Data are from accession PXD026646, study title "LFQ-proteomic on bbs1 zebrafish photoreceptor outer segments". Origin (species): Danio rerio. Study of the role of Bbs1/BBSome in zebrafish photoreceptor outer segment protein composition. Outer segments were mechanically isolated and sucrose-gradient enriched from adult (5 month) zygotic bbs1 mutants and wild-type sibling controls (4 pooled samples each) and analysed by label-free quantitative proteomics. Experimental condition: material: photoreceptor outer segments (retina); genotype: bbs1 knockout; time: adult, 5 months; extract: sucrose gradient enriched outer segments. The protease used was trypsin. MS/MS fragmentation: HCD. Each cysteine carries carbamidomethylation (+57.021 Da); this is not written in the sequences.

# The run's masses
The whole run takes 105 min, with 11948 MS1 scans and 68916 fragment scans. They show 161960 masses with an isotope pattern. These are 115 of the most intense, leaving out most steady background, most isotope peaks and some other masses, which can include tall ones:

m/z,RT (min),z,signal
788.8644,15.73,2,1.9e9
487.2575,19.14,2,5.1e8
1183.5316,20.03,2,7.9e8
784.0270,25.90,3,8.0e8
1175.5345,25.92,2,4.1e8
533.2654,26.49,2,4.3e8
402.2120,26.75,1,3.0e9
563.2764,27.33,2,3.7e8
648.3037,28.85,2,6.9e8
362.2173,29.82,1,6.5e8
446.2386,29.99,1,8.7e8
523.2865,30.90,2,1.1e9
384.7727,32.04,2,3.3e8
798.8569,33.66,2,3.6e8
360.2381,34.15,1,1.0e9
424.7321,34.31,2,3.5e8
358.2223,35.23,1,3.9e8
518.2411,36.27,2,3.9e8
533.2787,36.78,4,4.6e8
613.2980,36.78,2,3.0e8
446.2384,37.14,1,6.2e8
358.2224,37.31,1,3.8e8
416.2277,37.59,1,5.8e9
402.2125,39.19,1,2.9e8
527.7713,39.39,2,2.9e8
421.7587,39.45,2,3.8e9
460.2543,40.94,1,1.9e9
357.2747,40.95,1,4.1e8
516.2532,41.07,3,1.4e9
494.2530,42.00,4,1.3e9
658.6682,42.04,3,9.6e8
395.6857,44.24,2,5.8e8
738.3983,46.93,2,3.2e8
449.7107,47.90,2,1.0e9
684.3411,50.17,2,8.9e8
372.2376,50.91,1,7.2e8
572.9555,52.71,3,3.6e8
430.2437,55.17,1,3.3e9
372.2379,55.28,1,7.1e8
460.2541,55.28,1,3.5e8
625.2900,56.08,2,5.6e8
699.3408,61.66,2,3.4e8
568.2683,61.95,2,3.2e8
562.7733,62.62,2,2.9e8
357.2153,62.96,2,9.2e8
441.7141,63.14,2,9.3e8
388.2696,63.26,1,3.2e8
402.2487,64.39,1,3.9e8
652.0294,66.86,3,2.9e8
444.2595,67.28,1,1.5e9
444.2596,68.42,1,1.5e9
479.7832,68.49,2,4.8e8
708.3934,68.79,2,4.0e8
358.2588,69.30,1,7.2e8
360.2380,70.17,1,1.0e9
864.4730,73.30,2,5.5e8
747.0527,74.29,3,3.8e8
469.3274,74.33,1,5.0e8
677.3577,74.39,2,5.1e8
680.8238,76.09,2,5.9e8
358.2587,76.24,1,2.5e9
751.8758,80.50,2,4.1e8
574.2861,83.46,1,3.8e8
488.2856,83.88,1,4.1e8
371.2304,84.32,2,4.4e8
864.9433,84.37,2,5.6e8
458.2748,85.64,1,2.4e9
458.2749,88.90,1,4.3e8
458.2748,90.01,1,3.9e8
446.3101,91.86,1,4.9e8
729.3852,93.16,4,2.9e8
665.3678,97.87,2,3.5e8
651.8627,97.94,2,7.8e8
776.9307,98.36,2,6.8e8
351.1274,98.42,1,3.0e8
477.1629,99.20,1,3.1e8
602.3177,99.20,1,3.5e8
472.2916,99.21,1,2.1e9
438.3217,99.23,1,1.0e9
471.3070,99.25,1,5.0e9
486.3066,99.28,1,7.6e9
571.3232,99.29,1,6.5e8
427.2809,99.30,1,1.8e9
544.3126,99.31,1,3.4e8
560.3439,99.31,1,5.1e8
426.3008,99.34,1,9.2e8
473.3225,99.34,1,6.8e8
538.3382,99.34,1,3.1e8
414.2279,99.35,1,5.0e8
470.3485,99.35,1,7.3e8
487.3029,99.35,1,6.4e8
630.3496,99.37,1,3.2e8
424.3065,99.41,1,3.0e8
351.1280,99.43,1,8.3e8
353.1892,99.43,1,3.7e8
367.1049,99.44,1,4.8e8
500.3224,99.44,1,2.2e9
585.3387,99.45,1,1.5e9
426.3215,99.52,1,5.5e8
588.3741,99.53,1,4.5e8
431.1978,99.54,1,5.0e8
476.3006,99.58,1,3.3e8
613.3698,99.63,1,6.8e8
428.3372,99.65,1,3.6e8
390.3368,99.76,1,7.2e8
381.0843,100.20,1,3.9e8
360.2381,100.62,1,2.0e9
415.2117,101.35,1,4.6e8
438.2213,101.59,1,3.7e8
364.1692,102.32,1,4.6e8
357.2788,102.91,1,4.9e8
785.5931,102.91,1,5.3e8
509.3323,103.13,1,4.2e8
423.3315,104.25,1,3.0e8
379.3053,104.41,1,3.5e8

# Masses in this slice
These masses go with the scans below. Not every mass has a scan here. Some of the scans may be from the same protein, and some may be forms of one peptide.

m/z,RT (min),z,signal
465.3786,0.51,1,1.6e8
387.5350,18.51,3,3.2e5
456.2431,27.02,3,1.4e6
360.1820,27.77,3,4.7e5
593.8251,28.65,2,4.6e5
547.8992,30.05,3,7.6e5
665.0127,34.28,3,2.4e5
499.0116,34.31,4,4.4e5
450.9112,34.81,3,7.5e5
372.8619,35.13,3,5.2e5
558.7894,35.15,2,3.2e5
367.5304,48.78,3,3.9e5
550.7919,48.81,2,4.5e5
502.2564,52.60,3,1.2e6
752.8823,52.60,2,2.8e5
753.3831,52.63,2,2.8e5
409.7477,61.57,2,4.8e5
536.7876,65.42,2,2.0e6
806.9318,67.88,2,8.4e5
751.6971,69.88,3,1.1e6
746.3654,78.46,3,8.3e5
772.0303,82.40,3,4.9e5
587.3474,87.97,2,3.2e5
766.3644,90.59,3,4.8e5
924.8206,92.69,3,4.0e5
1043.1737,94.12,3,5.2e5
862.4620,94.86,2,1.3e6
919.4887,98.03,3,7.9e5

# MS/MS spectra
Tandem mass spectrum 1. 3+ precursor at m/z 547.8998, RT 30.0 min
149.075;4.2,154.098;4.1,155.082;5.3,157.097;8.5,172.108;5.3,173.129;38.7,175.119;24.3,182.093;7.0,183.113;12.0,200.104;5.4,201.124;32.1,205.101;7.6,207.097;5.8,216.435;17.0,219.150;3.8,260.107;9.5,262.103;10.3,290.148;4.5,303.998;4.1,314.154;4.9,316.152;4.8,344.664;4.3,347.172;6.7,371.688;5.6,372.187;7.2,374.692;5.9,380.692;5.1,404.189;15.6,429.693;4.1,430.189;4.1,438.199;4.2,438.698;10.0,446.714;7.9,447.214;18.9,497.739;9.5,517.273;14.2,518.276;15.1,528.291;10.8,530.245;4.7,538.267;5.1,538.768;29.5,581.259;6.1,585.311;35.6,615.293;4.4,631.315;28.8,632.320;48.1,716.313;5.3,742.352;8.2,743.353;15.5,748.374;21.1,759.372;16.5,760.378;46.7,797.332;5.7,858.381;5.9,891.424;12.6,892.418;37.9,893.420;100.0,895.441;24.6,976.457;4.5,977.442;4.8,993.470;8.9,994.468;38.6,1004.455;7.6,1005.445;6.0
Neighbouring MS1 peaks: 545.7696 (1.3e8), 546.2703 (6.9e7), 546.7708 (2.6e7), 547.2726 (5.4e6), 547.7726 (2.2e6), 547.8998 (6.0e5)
Best candidate: THAYGWESESAM[Oxidation]EK
Certainty: 35%
Marked peaks: b5 = 530.245, y5 = 581.259, b6 = 716.313, y7 = 797.332
Looks chimeric with: QAFYGPQQR (2+, m/z 547.77): y1 = 175.119, b2 = 200.104, b3 = 347.172, y4 = 528.291, y5 = 585.311, y6 = 748.374, y7 = 895.441

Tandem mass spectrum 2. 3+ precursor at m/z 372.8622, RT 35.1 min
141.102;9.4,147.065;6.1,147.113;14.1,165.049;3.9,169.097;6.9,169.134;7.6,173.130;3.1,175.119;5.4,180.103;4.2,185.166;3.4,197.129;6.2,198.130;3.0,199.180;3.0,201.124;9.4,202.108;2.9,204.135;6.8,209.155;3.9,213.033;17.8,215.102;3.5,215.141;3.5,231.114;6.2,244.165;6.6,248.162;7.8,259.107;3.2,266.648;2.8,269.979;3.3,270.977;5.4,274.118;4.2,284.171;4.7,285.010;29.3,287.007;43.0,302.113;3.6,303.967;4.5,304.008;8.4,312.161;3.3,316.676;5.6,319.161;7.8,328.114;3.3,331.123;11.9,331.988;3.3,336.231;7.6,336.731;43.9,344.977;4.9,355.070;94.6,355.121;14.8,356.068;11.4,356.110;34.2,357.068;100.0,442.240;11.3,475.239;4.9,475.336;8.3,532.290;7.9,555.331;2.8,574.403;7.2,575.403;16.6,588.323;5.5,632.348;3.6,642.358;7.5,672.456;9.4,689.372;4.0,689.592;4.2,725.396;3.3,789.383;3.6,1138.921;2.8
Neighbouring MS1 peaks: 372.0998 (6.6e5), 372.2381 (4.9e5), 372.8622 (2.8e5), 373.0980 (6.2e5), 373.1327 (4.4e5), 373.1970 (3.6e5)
Best candidate: VDLM[Oxidation]SISAHK
Certainty: 90%
Marked peaks: y1 = 147.113, b2 = 215.102, y2 = 284.171, y4 = 442.240, y6 = 642.358, y7-CH4SO = 725.396

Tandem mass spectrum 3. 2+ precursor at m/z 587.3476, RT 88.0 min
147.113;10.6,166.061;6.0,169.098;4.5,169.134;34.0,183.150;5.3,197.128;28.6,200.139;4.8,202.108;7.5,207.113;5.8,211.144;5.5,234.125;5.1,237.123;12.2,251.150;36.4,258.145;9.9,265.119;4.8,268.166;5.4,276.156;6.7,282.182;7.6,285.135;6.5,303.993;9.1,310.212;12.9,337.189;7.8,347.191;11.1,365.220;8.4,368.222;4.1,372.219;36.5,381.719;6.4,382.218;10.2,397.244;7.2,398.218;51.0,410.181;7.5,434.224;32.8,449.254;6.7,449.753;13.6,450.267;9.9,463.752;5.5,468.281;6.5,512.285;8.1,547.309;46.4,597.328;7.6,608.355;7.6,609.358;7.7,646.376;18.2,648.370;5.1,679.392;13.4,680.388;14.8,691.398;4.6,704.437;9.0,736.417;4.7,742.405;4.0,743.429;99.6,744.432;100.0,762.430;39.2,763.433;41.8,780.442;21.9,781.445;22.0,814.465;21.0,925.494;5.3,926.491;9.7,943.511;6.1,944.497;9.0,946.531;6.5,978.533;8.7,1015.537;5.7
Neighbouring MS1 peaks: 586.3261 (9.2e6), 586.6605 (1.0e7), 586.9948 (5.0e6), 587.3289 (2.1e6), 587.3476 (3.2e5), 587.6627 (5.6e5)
Best candidate: no peptide assigned
A peptide near this m/z would explain some peaks: IHFPLATYAPVISAEK (3+, m/z 586.33): y1 = 147.113, b2 = 251.150, y2 = 276.156, y3 = 347.191, b3 = 398.218, y4 = 434.224, y5 = 547.309, b5 = 608.355, y6 = 646.376, b6 = 679.392, y7 = 743.429, b7 = 780.442, y8 = 814.465

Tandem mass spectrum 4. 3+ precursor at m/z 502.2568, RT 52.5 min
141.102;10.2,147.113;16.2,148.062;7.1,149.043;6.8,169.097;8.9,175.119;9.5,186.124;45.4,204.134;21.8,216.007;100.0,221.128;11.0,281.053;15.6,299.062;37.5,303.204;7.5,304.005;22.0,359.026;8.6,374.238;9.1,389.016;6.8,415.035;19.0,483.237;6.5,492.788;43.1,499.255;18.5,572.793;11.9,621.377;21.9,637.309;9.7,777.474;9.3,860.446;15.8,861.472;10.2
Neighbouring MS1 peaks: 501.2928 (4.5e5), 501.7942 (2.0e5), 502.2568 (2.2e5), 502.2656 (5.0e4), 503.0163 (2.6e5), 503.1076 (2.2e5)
Best candidate: NVFFHTDAAQAVGK
Certainty: 99%
Marked peaks: y1 = 147.113, a2 = 186.124, y2 = 204.134, y3 = 303.204, y4 = 374.238, y10(2+) = 499.255, y11(2+) = 572.793, y12-H2O(2+) = 637.309, y9 = 860.446

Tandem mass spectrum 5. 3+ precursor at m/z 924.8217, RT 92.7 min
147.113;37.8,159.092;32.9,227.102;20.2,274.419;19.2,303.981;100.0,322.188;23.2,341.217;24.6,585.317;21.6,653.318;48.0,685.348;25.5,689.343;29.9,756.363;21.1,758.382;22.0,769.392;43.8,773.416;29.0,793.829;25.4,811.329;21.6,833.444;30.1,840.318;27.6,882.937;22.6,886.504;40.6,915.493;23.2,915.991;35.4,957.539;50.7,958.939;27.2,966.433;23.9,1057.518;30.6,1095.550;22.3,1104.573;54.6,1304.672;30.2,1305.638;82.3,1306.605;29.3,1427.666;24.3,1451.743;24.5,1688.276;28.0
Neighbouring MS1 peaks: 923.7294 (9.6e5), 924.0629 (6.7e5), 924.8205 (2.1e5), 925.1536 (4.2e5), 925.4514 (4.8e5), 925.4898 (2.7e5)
Best candidate: QLEDTIRPDTSLVSIM[Oxidation]AINNEIGVK
Certainty: 90%
Marked peaks: y1 = 147.113, b12(2+) = 685.348, b14-H2O(2+) = 769.392, y7 = 773.416, y8 = 886.504, y9 = 957.539, y10 = 1104.573, y12 = 1304.672, b13-NH3 = 1451.743

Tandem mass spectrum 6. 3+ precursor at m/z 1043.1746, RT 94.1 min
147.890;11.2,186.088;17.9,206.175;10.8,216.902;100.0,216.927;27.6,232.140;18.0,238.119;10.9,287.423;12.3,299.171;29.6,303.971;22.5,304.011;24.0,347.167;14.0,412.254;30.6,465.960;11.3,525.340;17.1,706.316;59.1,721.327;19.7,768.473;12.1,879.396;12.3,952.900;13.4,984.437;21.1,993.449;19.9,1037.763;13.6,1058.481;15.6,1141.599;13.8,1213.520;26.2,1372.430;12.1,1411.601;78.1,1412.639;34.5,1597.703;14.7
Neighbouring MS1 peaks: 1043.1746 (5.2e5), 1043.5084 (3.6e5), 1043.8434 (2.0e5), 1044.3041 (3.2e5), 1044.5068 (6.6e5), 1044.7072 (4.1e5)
Best candidate: no reliable match

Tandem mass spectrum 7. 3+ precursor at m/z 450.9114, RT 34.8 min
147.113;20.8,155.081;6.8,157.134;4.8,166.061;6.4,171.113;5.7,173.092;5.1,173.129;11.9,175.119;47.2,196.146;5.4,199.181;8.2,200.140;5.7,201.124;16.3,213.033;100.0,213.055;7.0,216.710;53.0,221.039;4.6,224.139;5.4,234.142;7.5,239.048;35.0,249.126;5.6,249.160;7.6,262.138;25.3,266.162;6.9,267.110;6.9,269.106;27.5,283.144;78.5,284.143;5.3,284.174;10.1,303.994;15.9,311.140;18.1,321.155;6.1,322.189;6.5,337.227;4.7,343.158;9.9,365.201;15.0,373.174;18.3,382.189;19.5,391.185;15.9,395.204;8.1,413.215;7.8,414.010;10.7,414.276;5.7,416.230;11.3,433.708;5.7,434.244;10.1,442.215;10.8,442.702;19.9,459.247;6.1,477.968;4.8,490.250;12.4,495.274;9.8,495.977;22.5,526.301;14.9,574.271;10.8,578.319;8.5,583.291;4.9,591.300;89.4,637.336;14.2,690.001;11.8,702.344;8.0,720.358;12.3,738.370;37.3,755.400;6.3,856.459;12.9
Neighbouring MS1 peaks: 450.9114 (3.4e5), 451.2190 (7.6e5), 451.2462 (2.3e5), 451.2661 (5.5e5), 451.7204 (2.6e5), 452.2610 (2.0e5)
Best candidate: MHIITTQIEHK
Certainty: 99%
Marked peaks: y1 = 147.113, y2-H2O = 266.162, b2 = 269.106, y2 = 284.174, b3 = 382.189, y3-H2O = 395.204, y3 = 413.215, b4 = 495.274, y4 = 526.301, b5-H2O = 578.319, y5-NH3 = 637.336, y6-NH3 = 738.370, y6 = 755.400, y7 = 856.459

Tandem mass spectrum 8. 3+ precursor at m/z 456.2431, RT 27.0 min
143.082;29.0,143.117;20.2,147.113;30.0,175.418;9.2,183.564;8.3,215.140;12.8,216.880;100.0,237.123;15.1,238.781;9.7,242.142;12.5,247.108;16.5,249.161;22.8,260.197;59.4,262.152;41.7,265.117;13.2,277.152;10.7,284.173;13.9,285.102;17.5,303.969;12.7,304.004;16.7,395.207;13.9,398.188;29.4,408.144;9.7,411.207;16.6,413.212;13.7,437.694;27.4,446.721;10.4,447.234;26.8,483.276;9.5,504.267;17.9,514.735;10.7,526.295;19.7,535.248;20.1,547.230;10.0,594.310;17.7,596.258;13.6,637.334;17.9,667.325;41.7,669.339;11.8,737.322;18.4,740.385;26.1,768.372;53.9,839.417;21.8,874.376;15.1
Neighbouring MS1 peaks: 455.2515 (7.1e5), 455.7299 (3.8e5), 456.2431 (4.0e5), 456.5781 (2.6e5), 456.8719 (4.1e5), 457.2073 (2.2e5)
Against scan 7, this peptide measures about 16.00 Da heavier. The peaks in common include scan 7's y1, y2, y3 and y4. Shifted by that mass: scan 7's b2 to 285.102, b3 to 398.188.
Best candidate: M[Oxidation]HIITTQIEHK
Certainty: 99%
Marked peaks: y1 = 147.113, y2 = 284.173, b2 = 285.102, y3-H2O = 395.207, b3 = 398.188, y3 = 413.212, y4 = 526.295, b5-H2O = 594.310, y5-NH3 = 637.334, y7-NH3 = 839.417

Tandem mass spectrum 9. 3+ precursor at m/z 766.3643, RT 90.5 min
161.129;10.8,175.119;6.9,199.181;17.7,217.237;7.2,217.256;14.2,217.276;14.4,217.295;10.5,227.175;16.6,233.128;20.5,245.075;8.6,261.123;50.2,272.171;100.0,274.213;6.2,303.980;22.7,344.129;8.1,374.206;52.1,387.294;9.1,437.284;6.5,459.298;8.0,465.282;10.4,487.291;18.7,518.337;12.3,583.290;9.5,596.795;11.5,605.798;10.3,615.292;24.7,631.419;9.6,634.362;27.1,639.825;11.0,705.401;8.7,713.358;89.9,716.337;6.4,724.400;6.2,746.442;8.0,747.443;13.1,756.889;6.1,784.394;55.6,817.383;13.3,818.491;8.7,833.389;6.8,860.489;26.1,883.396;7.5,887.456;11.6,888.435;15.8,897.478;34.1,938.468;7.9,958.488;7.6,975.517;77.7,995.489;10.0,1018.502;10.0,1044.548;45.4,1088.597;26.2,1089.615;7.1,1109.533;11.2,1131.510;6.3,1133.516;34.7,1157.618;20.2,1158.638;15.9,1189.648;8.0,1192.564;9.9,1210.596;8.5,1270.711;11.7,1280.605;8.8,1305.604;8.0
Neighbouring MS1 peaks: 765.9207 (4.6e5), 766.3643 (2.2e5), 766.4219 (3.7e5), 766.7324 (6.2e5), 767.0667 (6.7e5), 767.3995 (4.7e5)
Best candidate: DELRPLYMDFQATTPMDPR picked at isotope +1
Certainty: 99%
Marked peaks: y1 = 175.119, b2 = 245.075, y2 = 272.171, int(PMD) = 344.129, int(PLY) = 374.206, y5 = 615.292, y6 = 716.337, b6 = 724.400, y7 = 817.383, y15-NH3(2+) = 883.396, b7 = 887.456, y8 = 888.435, b8 = 1018.502, b9 = 1133.516, b10 = 1280.605

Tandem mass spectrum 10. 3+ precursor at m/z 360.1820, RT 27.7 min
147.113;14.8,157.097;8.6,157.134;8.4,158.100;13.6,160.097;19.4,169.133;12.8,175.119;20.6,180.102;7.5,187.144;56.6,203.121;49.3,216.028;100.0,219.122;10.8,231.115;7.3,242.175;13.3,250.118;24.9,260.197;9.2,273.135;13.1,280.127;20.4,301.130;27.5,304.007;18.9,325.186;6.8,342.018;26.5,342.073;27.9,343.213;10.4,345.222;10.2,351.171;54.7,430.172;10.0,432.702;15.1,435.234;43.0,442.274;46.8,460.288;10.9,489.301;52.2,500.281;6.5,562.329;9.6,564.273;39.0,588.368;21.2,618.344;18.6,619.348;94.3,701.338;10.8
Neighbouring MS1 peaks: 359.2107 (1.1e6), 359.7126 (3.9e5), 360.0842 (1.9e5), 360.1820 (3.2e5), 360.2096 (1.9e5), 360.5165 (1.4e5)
Best candidate: TLYHEPYR
Certainty: 95%
Marked peaks: y1 = 175.119, a2 = 187.144, y5(2+) = 351.171, int(YHE) = 430.172, y6(2+) = 432.702, y3 = 435.234, y4 = 564.273, y5 = 701.338

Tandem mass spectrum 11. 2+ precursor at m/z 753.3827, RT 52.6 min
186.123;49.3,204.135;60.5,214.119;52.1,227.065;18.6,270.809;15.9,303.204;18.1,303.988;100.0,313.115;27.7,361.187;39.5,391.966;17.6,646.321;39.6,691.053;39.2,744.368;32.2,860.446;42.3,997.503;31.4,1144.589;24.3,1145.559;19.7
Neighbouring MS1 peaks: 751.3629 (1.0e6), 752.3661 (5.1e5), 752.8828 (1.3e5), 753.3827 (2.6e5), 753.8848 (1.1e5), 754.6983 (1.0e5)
Best candidate: NVFFHTDAAQAVGK picked at isotope +1
Certainty: 90%
Marked peaks: a2 = 186.123, y2 = 204.135, b2 = 214.119, y3 = 303.204, b3 = 361.187, y12(2+) = 646.321, parent-NH3(2+) = 744.368, y9 = 860.446, y10 = 997.503, y11 = 1144.589

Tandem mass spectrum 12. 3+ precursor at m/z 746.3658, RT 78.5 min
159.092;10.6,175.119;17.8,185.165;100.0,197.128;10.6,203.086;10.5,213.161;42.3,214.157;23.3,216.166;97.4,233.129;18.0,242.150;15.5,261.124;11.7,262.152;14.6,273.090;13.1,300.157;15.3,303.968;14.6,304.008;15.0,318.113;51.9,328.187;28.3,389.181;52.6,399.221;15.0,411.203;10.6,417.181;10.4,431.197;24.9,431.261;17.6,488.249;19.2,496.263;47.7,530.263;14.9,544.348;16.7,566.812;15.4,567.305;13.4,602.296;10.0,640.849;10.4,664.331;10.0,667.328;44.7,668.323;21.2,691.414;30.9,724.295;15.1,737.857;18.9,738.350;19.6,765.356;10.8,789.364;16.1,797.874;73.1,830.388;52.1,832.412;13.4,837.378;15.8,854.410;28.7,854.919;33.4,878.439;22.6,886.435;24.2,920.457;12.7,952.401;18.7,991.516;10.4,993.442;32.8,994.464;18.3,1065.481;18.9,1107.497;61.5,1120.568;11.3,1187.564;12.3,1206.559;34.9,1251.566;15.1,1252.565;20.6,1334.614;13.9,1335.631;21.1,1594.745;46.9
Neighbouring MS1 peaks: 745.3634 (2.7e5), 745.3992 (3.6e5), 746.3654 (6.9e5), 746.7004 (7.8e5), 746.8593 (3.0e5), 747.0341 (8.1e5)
Best candidate: VLDAMLPYQVNYYGNPHSR
Certainty: 99%
Marked peaks: y1 = 175.119, a2 = 185.165, int(AM) = 203.086, b2 = 213.161, int(PY-CO) = 233.129, int(PY) = 261.124, y2 = 262.152, int(LDA) = 300.157, int(DAM) = 318.113, b3 = 328.187, int(PYQ) = 389.181, b4 = 399.221, int(LDAM) = 431.197, int(PYQV) = 488.249, y4 = 496.263, b5 = 530.263, int(PYQVN) = 602.296, y6 = 667.328, int(PYQVNY) = 765.356, y13-NH3(2+) = 789.364, y13(2+) = 797.874, y7 = 830.388, y14(2+) = 854.410, y14(2+)+i = 854.919, y8 = 993.442, y9 = 1107.497, y10 = 1206.559, y11 = 1334.614, y13 = 1594.745
Looks chimeric with: QIWLDLGM[Oxidation]EESR (2+, m/z 746.86): b2 = 242.150, y6 = 724.295, y7 = 837.378, y8 = 952.401, y9 = 1065.481, y10 = 1251.566

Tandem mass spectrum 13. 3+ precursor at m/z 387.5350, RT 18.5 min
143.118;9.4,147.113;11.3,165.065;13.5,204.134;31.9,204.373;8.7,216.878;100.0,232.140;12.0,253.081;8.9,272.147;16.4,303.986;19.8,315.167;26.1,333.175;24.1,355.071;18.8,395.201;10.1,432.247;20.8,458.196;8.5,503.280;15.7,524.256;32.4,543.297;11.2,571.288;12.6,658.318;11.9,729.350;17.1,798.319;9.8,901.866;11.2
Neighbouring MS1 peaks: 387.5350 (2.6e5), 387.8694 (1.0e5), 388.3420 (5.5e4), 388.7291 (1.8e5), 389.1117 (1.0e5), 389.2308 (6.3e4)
Best candidate: LDRDASAVEGK
Certainty: 99%
Marked peaks: y1 = 147.113, y2 = 204.134, y3-H2O = 315.167, y3 = 333.175, y4 = 432.247, int(DRDA) = 458.196, y5 = 503.280, y10(2+) = 524.256, b5 = 571.288, b6 = 658.318, b7 = 729.350

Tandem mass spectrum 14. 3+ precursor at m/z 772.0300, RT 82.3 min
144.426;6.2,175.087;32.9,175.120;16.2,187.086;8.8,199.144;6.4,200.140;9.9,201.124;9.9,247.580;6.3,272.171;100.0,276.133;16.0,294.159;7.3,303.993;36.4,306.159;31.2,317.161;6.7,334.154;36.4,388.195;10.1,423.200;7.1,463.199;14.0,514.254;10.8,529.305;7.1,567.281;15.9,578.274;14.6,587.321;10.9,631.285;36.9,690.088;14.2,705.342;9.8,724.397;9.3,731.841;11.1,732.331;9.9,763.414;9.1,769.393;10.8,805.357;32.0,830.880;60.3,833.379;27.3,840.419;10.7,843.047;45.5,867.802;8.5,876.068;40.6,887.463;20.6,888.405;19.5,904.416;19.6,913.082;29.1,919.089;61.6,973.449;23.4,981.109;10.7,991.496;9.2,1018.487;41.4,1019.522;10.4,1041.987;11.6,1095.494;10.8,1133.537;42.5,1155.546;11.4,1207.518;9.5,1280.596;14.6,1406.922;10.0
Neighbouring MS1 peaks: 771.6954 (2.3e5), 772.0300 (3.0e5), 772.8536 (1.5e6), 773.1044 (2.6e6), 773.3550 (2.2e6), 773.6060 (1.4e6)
Best candidate: DELRPLYMDFQATTPM[Oxidation]DPR picked at isotope +2
Certainty: 99%
Marked peaks: y1 = 175.120, y2 = 272.171, b5(2+) = 306.159, b4 = 514.254, y5 = 631.285, b6 = 724.397, b12-NH3(2+) = 731.841, y6 = 732.331, y7 = 833.379, y8-CH4SO = 840.419, b7 = 887.463, y8 = 904.416, b8 = 1018.487, b9 = 1133.537, b10 = 1280.596

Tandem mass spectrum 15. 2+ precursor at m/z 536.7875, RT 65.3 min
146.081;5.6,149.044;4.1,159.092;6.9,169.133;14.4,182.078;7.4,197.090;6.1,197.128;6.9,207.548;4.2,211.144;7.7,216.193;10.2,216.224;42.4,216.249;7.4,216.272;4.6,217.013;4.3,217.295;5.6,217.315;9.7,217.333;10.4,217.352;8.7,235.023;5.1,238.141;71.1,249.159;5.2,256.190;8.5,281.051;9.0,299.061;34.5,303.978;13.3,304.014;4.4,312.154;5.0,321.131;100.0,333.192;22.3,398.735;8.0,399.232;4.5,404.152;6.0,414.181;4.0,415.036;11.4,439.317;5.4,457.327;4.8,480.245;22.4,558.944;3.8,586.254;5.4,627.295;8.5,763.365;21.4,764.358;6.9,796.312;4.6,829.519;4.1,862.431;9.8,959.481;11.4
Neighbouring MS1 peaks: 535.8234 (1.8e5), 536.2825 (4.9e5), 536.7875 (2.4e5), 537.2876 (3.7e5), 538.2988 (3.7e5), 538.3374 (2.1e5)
Best candidate: IPVDVTDWK
Certainty: 98%
Marked peaks: imm W = 159.092, b2 = 211.144, y2 = 333.192, y8(2+) = 480.245, y6 = 763.365, y7 = 862.431, y8 = 959.481

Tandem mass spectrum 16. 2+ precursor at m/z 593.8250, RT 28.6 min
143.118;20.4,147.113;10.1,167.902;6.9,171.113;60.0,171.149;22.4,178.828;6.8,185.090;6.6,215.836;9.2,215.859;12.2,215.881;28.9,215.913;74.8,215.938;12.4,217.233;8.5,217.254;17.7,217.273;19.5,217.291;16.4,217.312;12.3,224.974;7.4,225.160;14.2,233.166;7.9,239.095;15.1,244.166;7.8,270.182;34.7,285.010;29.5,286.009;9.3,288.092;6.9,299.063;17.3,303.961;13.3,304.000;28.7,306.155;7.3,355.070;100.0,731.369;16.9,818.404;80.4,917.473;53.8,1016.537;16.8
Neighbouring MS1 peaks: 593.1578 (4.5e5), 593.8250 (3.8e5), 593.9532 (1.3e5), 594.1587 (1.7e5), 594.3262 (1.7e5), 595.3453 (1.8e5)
Best candidate: VAVVSENNAGVK
Certainty: 90%
Marked peaks: a2 = 143.118, y1 = 147.113, b2 = 171.113, b3 = 270.182, y7 = 731.369, y8 = 818.404, y9 = 917.473, y10 = 1016.537

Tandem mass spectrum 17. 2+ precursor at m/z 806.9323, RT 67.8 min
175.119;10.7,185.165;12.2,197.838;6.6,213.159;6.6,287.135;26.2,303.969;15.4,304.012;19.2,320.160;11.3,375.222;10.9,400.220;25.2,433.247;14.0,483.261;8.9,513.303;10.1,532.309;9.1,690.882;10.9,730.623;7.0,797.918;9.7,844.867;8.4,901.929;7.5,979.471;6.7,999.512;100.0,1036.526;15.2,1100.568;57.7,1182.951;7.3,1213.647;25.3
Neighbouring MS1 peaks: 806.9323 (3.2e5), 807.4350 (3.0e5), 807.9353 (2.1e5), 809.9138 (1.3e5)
Best candidate: SAQLLTPAELSPTER
Certainty: 90%
Marked peaks: y1 = 175.119, b3 = 287.135, b4 = 400.220, b5 = 513.303, parent-H2O(2+) = 797.918, y9 = 999.512, y10 = 1100.568, y11 = 1213.647

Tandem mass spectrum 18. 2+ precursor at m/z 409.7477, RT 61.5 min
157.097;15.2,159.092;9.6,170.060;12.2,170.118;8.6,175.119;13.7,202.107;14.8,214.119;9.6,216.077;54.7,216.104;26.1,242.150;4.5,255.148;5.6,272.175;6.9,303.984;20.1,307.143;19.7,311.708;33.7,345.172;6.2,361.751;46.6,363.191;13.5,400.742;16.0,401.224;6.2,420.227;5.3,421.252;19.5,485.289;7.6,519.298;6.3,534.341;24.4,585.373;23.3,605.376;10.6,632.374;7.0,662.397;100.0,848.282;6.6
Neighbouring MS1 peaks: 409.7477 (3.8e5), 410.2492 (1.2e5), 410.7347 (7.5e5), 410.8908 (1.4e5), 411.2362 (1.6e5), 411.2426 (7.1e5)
Best candidate: GVGALFVR
Certainty: 99%
Marked peaks: b2 = 157.097, y1 = 175.119, b3 = 214.119, int(GAL) = 242.150, parent-H2O(2+) = 400.742, y3 = 421.252, y4 = 534.341, y5 = 605.376, y6 = 662.397

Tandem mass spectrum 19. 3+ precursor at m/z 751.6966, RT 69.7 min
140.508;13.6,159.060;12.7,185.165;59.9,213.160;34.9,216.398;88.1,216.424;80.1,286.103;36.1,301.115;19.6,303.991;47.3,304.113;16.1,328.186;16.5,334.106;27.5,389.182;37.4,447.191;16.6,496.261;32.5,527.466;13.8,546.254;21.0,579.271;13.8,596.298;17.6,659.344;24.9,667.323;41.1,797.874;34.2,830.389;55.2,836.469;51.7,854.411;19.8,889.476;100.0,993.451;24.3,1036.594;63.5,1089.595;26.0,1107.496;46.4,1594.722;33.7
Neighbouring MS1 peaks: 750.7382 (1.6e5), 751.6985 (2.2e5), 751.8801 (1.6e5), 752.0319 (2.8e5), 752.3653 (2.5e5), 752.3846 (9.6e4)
Relative to scan 12, the neutral mass is about 15.99 Da heavier. Recurring here: scan 12's y4, y6, y7, y8, y9, y13, y13(2+) and y14(2+). Shifted by that mass: that scan's b5 to 546.254.
Best candidate: VLDAM[Oxidation]LPYQVNYYGNPHSR
Certainty: 99%
Marked peaks: a2 = 185.165, b2 = 213.160, b3 = 328.186, int(DAM[Oxidation]) = 334.106, int(PYQ) = 389.182, int(LDAM[Oxidation]) = 447.191, y4 = 496.261, b5 = 546.254, b6 = 659.344, y6 = 667.323, y13(2+) = 797.874, y7 = 830.389, y14(2+) = 854.411, y8 = 993.451, y9 = 1107.496, y13 = 1594.722

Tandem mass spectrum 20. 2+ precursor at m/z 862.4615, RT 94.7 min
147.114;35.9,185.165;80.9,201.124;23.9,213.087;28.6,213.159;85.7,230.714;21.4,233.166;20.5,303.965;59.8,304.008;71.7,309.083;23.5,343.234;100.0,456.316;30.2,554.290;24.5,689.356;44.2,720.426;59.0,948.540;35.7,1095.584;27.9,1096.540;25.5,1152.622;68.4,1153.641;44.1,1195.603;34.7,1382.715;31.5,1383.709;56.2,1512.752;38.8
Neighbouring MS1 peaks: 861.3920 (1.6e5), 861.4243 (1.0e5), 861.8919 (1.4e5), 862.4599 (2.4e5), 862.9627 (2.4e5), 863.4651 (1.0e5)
Best candidate: VLETEGFDITYLPVK
Certainty: 99%
Marked peaks: y1 = 147.114, a2 = 185.165, b2 = 213.159, y3 = 343.234, y4 = 456.316, y6 = 720.426, y8 = 948.540, y10 = 1152.622, y12 = 1382.715

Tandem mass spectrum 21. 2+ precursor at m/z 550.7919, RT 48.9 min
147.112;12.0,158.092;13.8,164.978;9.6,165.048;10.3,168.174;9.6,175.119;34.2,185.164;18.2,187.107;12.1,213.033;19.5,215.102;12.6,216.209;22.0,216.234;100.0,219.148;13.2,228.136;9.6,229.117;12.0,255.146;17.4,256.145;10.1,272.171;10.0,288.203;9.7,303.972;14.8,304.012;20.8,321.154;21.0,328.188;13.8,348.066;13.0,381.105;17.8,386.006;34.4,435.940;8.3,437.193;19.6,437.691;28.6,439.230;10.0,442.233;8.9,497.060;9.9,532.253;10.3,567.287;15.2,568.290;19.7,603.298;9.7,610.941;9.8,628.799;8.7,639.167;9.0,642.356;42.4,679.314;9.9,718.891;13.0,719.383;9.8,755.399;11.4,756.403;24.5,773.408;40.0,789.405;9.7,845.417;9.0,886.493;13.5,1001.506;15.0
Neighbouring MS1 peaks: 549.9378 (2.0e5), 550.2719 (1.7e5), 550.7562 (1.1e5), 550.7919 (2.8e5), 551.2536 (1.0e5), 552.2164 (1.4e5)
Relative to scan 2, the neutral mass is about 16.00 Da lighter. Recurring here: scan 2's b2, y1, y4 and y6.
Best candidate: VDLMSISAHK
Certainty: 99%
Marked peaks: y1 = 147.112, a2 = 187.107, b2 = 215.102, b3 = 328.188, y4 = 442.233, y6 = 642.356, y7-H2O = 755.399, y7 = 773.408, y8 = 886.493, y9 = 1001.506

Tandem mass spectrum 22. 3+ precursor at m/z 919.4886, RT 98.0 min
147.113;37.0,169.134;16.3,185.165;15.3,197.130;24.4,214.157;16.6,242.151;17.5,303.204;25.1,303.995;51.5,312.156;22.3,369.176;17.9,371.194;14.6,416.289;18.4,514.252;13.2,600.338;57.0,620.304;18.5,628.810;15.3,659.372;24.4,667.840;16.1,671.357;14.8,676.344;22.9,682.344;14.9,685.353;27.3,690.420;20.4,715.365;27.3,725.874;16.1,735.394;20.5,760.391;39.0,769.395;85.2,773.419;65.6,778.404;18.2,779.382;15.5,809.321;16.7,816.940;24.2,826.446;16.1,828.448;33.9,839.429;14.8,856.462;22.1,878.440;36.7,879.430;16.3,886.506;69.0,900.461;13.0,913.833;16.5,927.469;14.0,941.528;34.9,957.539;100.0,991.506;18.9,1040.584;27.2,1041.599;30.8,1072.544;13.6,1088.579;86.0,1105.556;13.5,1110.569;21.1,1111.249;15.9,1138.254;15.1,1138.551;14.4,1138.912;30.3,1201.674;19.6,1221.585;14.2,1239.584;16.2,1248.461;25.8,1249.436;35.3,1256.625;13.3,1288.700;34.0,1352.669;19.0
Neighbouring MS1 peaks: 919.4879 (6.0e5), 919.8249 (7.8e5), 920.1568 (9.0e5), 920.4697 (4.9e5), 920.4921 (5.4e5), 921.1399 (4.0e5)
Compared with scan 5, this peptide measures about 16.00 Da lighter. Shared peaks include scan 5's b12(2+), y1, y7, y8 and y9. Shifted by that mass: scan 5's y10 to 1088.579, y12 to 1288.700.
Best candidate: QLEDTIRPDTSLVSIMAINNEIGVK
Certainty: 99%
Marked peaks: y1 = 147.113, a2 = 214.157, b2 = 242.151, y3 = 303.204, b3 = 371.194, y4 = 416.289, int(PDTSL) = 514.252, b11-NH3(2+) = 620.304, b11(2+) = 628.810, y6 = 659.372, b12-H2O(2+) = 676.344, b6-H2O = 682.344, b12(2+) = 685.353, b13-H2O(2+) = 725.874, b14-H2O(2+) = 769.395, y7 = 773.419, b14(2+) = 778.404, b7-NH3 = 839.429, b7 = 856.462, y8 = 886.506, b16(2+) = 900.461, b17-NH3(2+) = 927.469, y9 = 957.539, y10 = 1088.579, y11 = 1201.674, b11-NH3 = 1239.584, b11 = 1256.625, y12 = 1288.700, b12-NH3 = 1352.669

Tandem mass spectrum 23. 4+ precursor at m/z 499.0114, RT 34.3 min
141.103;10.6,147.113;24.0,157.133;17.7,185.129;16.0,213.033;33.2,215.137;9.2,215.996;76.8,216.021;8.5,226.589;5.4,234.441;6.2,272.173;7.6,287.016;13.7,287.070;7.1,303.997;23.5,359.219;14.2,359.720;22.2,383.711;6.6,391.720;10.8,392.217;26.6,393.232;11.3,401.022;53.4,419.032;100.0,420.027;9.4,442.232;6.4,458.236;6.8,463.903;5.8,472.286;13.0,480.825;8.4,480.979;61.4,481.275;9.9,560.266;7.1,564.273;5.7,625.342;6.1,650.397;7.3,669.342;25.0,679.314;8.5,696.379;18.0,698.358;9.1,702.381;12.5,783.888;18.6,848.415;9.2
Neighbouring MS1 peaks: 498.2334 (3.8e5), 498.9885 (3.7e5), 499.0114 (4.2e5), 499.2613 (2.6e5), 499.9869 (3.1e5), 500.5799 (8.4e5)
Best candidate: IAIETQPLHHDHEPVTR
Certainty: 90%
Marked peaks: a2 = 157.133, b2 = 185.129, y4 = 472.286, y9(2+) = 564.273, y11(2+) = 669.342, y13(2+) = 783.888, y14(2+) = 848.415

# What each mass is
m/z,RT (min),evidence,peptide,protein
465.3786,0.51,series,"likely an ethoxylated polymer, one of a series with steps of C2H4O",-
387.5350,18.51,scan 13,LDRDASAVEGK,map6a
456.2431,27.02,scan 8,M[Oxidation]HIITTQIEHK,nfs1
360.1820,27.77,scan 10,TLYHEPYR,map6a
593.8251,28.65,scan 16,VAVVSENNAGVK,map6a
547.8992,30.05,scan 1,THAYGWESESAM[Oxidation]EK (only a guess),"nfs1, if the peptide is right"
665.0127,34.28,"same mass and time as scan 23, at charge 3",IAIETQPLHHDHEPVTR,map6a
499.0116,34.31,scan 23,IAIETQPLHHDHEPVTR,map6a
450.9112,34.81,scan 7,MHIITTQIEHK,nfs1
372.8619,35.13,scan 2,VDLM[Oxidation]SISAHK,nfs1
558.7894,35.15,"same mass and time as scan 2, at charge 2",VDLM[Oxidation]SISAHK,nfs1
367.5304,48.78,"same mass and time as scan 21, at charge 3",VDLMSISAHK,nfs1
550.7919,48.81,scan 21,VDLMSISAHK,nfs1
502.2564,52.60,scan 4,NVFFHTDAAQAVGK,nfs1
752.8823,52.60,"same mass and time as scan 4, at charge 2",NVFFHTDAAQAVGK,nfs1
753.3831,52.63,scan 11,NVFFHTDAAQAVGK picked at isotope +1,nfs1
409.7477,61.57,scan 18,GVGALFVR,nfs1
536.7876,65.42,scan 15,IPVDVTDWK,nfs1
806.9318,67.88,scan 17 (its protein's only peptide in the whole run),SAQLLTPAELSPTER,Uncharacterized protein isoform X1 (A0AC58HIC3) (rests on one peptide)
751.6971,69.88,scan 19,VLDAM[Oxidation]LPYQVNYYGNPHSR,nfs1
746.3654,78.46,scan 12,VLDAMLPYQVNYYGNPHSR,nfs1
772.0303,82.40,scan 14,DELRPLYMDFQATTPM[Oxidation]DPR picked at isotope +2,nfs1
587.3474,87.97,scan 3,not assigned,-
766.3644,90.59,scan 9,DELRPLYMDFQATTPMDPR picked at isotope +1,nfs1
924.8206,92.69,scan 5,QLEDTIRPDTSLVSIM[Oxidation]AINNEIGVK,nfs1
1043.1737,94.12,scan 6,not assigned,-
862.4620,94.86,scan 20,VLETEGFDITYLPVK,nfs1
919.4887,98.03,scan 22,QLEDTIRPDTSLVSIMAINNEIGVK,nfs1

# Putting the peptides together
- Scans 2, 4, 5, 7, 8, 9, 11, 12, 14, 15, 18, 19, 20, 21 and 22: 9 peptides of Cysteine desulfurase (nfs1, Q1LYQ9). These scans cover residues 48-85, 141-151, 159-173, 182-206, 220-252 and 258-265 of its 451 residues. Scan 1 may belong here too.
- Scans 10, 13, 16 and 23: 4 peptides of Microtubule-associated protein 6 homolog isoform X1 (map6a, E7F624). These scans cover residues 51-67, 184-206 and 289-296 of its 452 residues.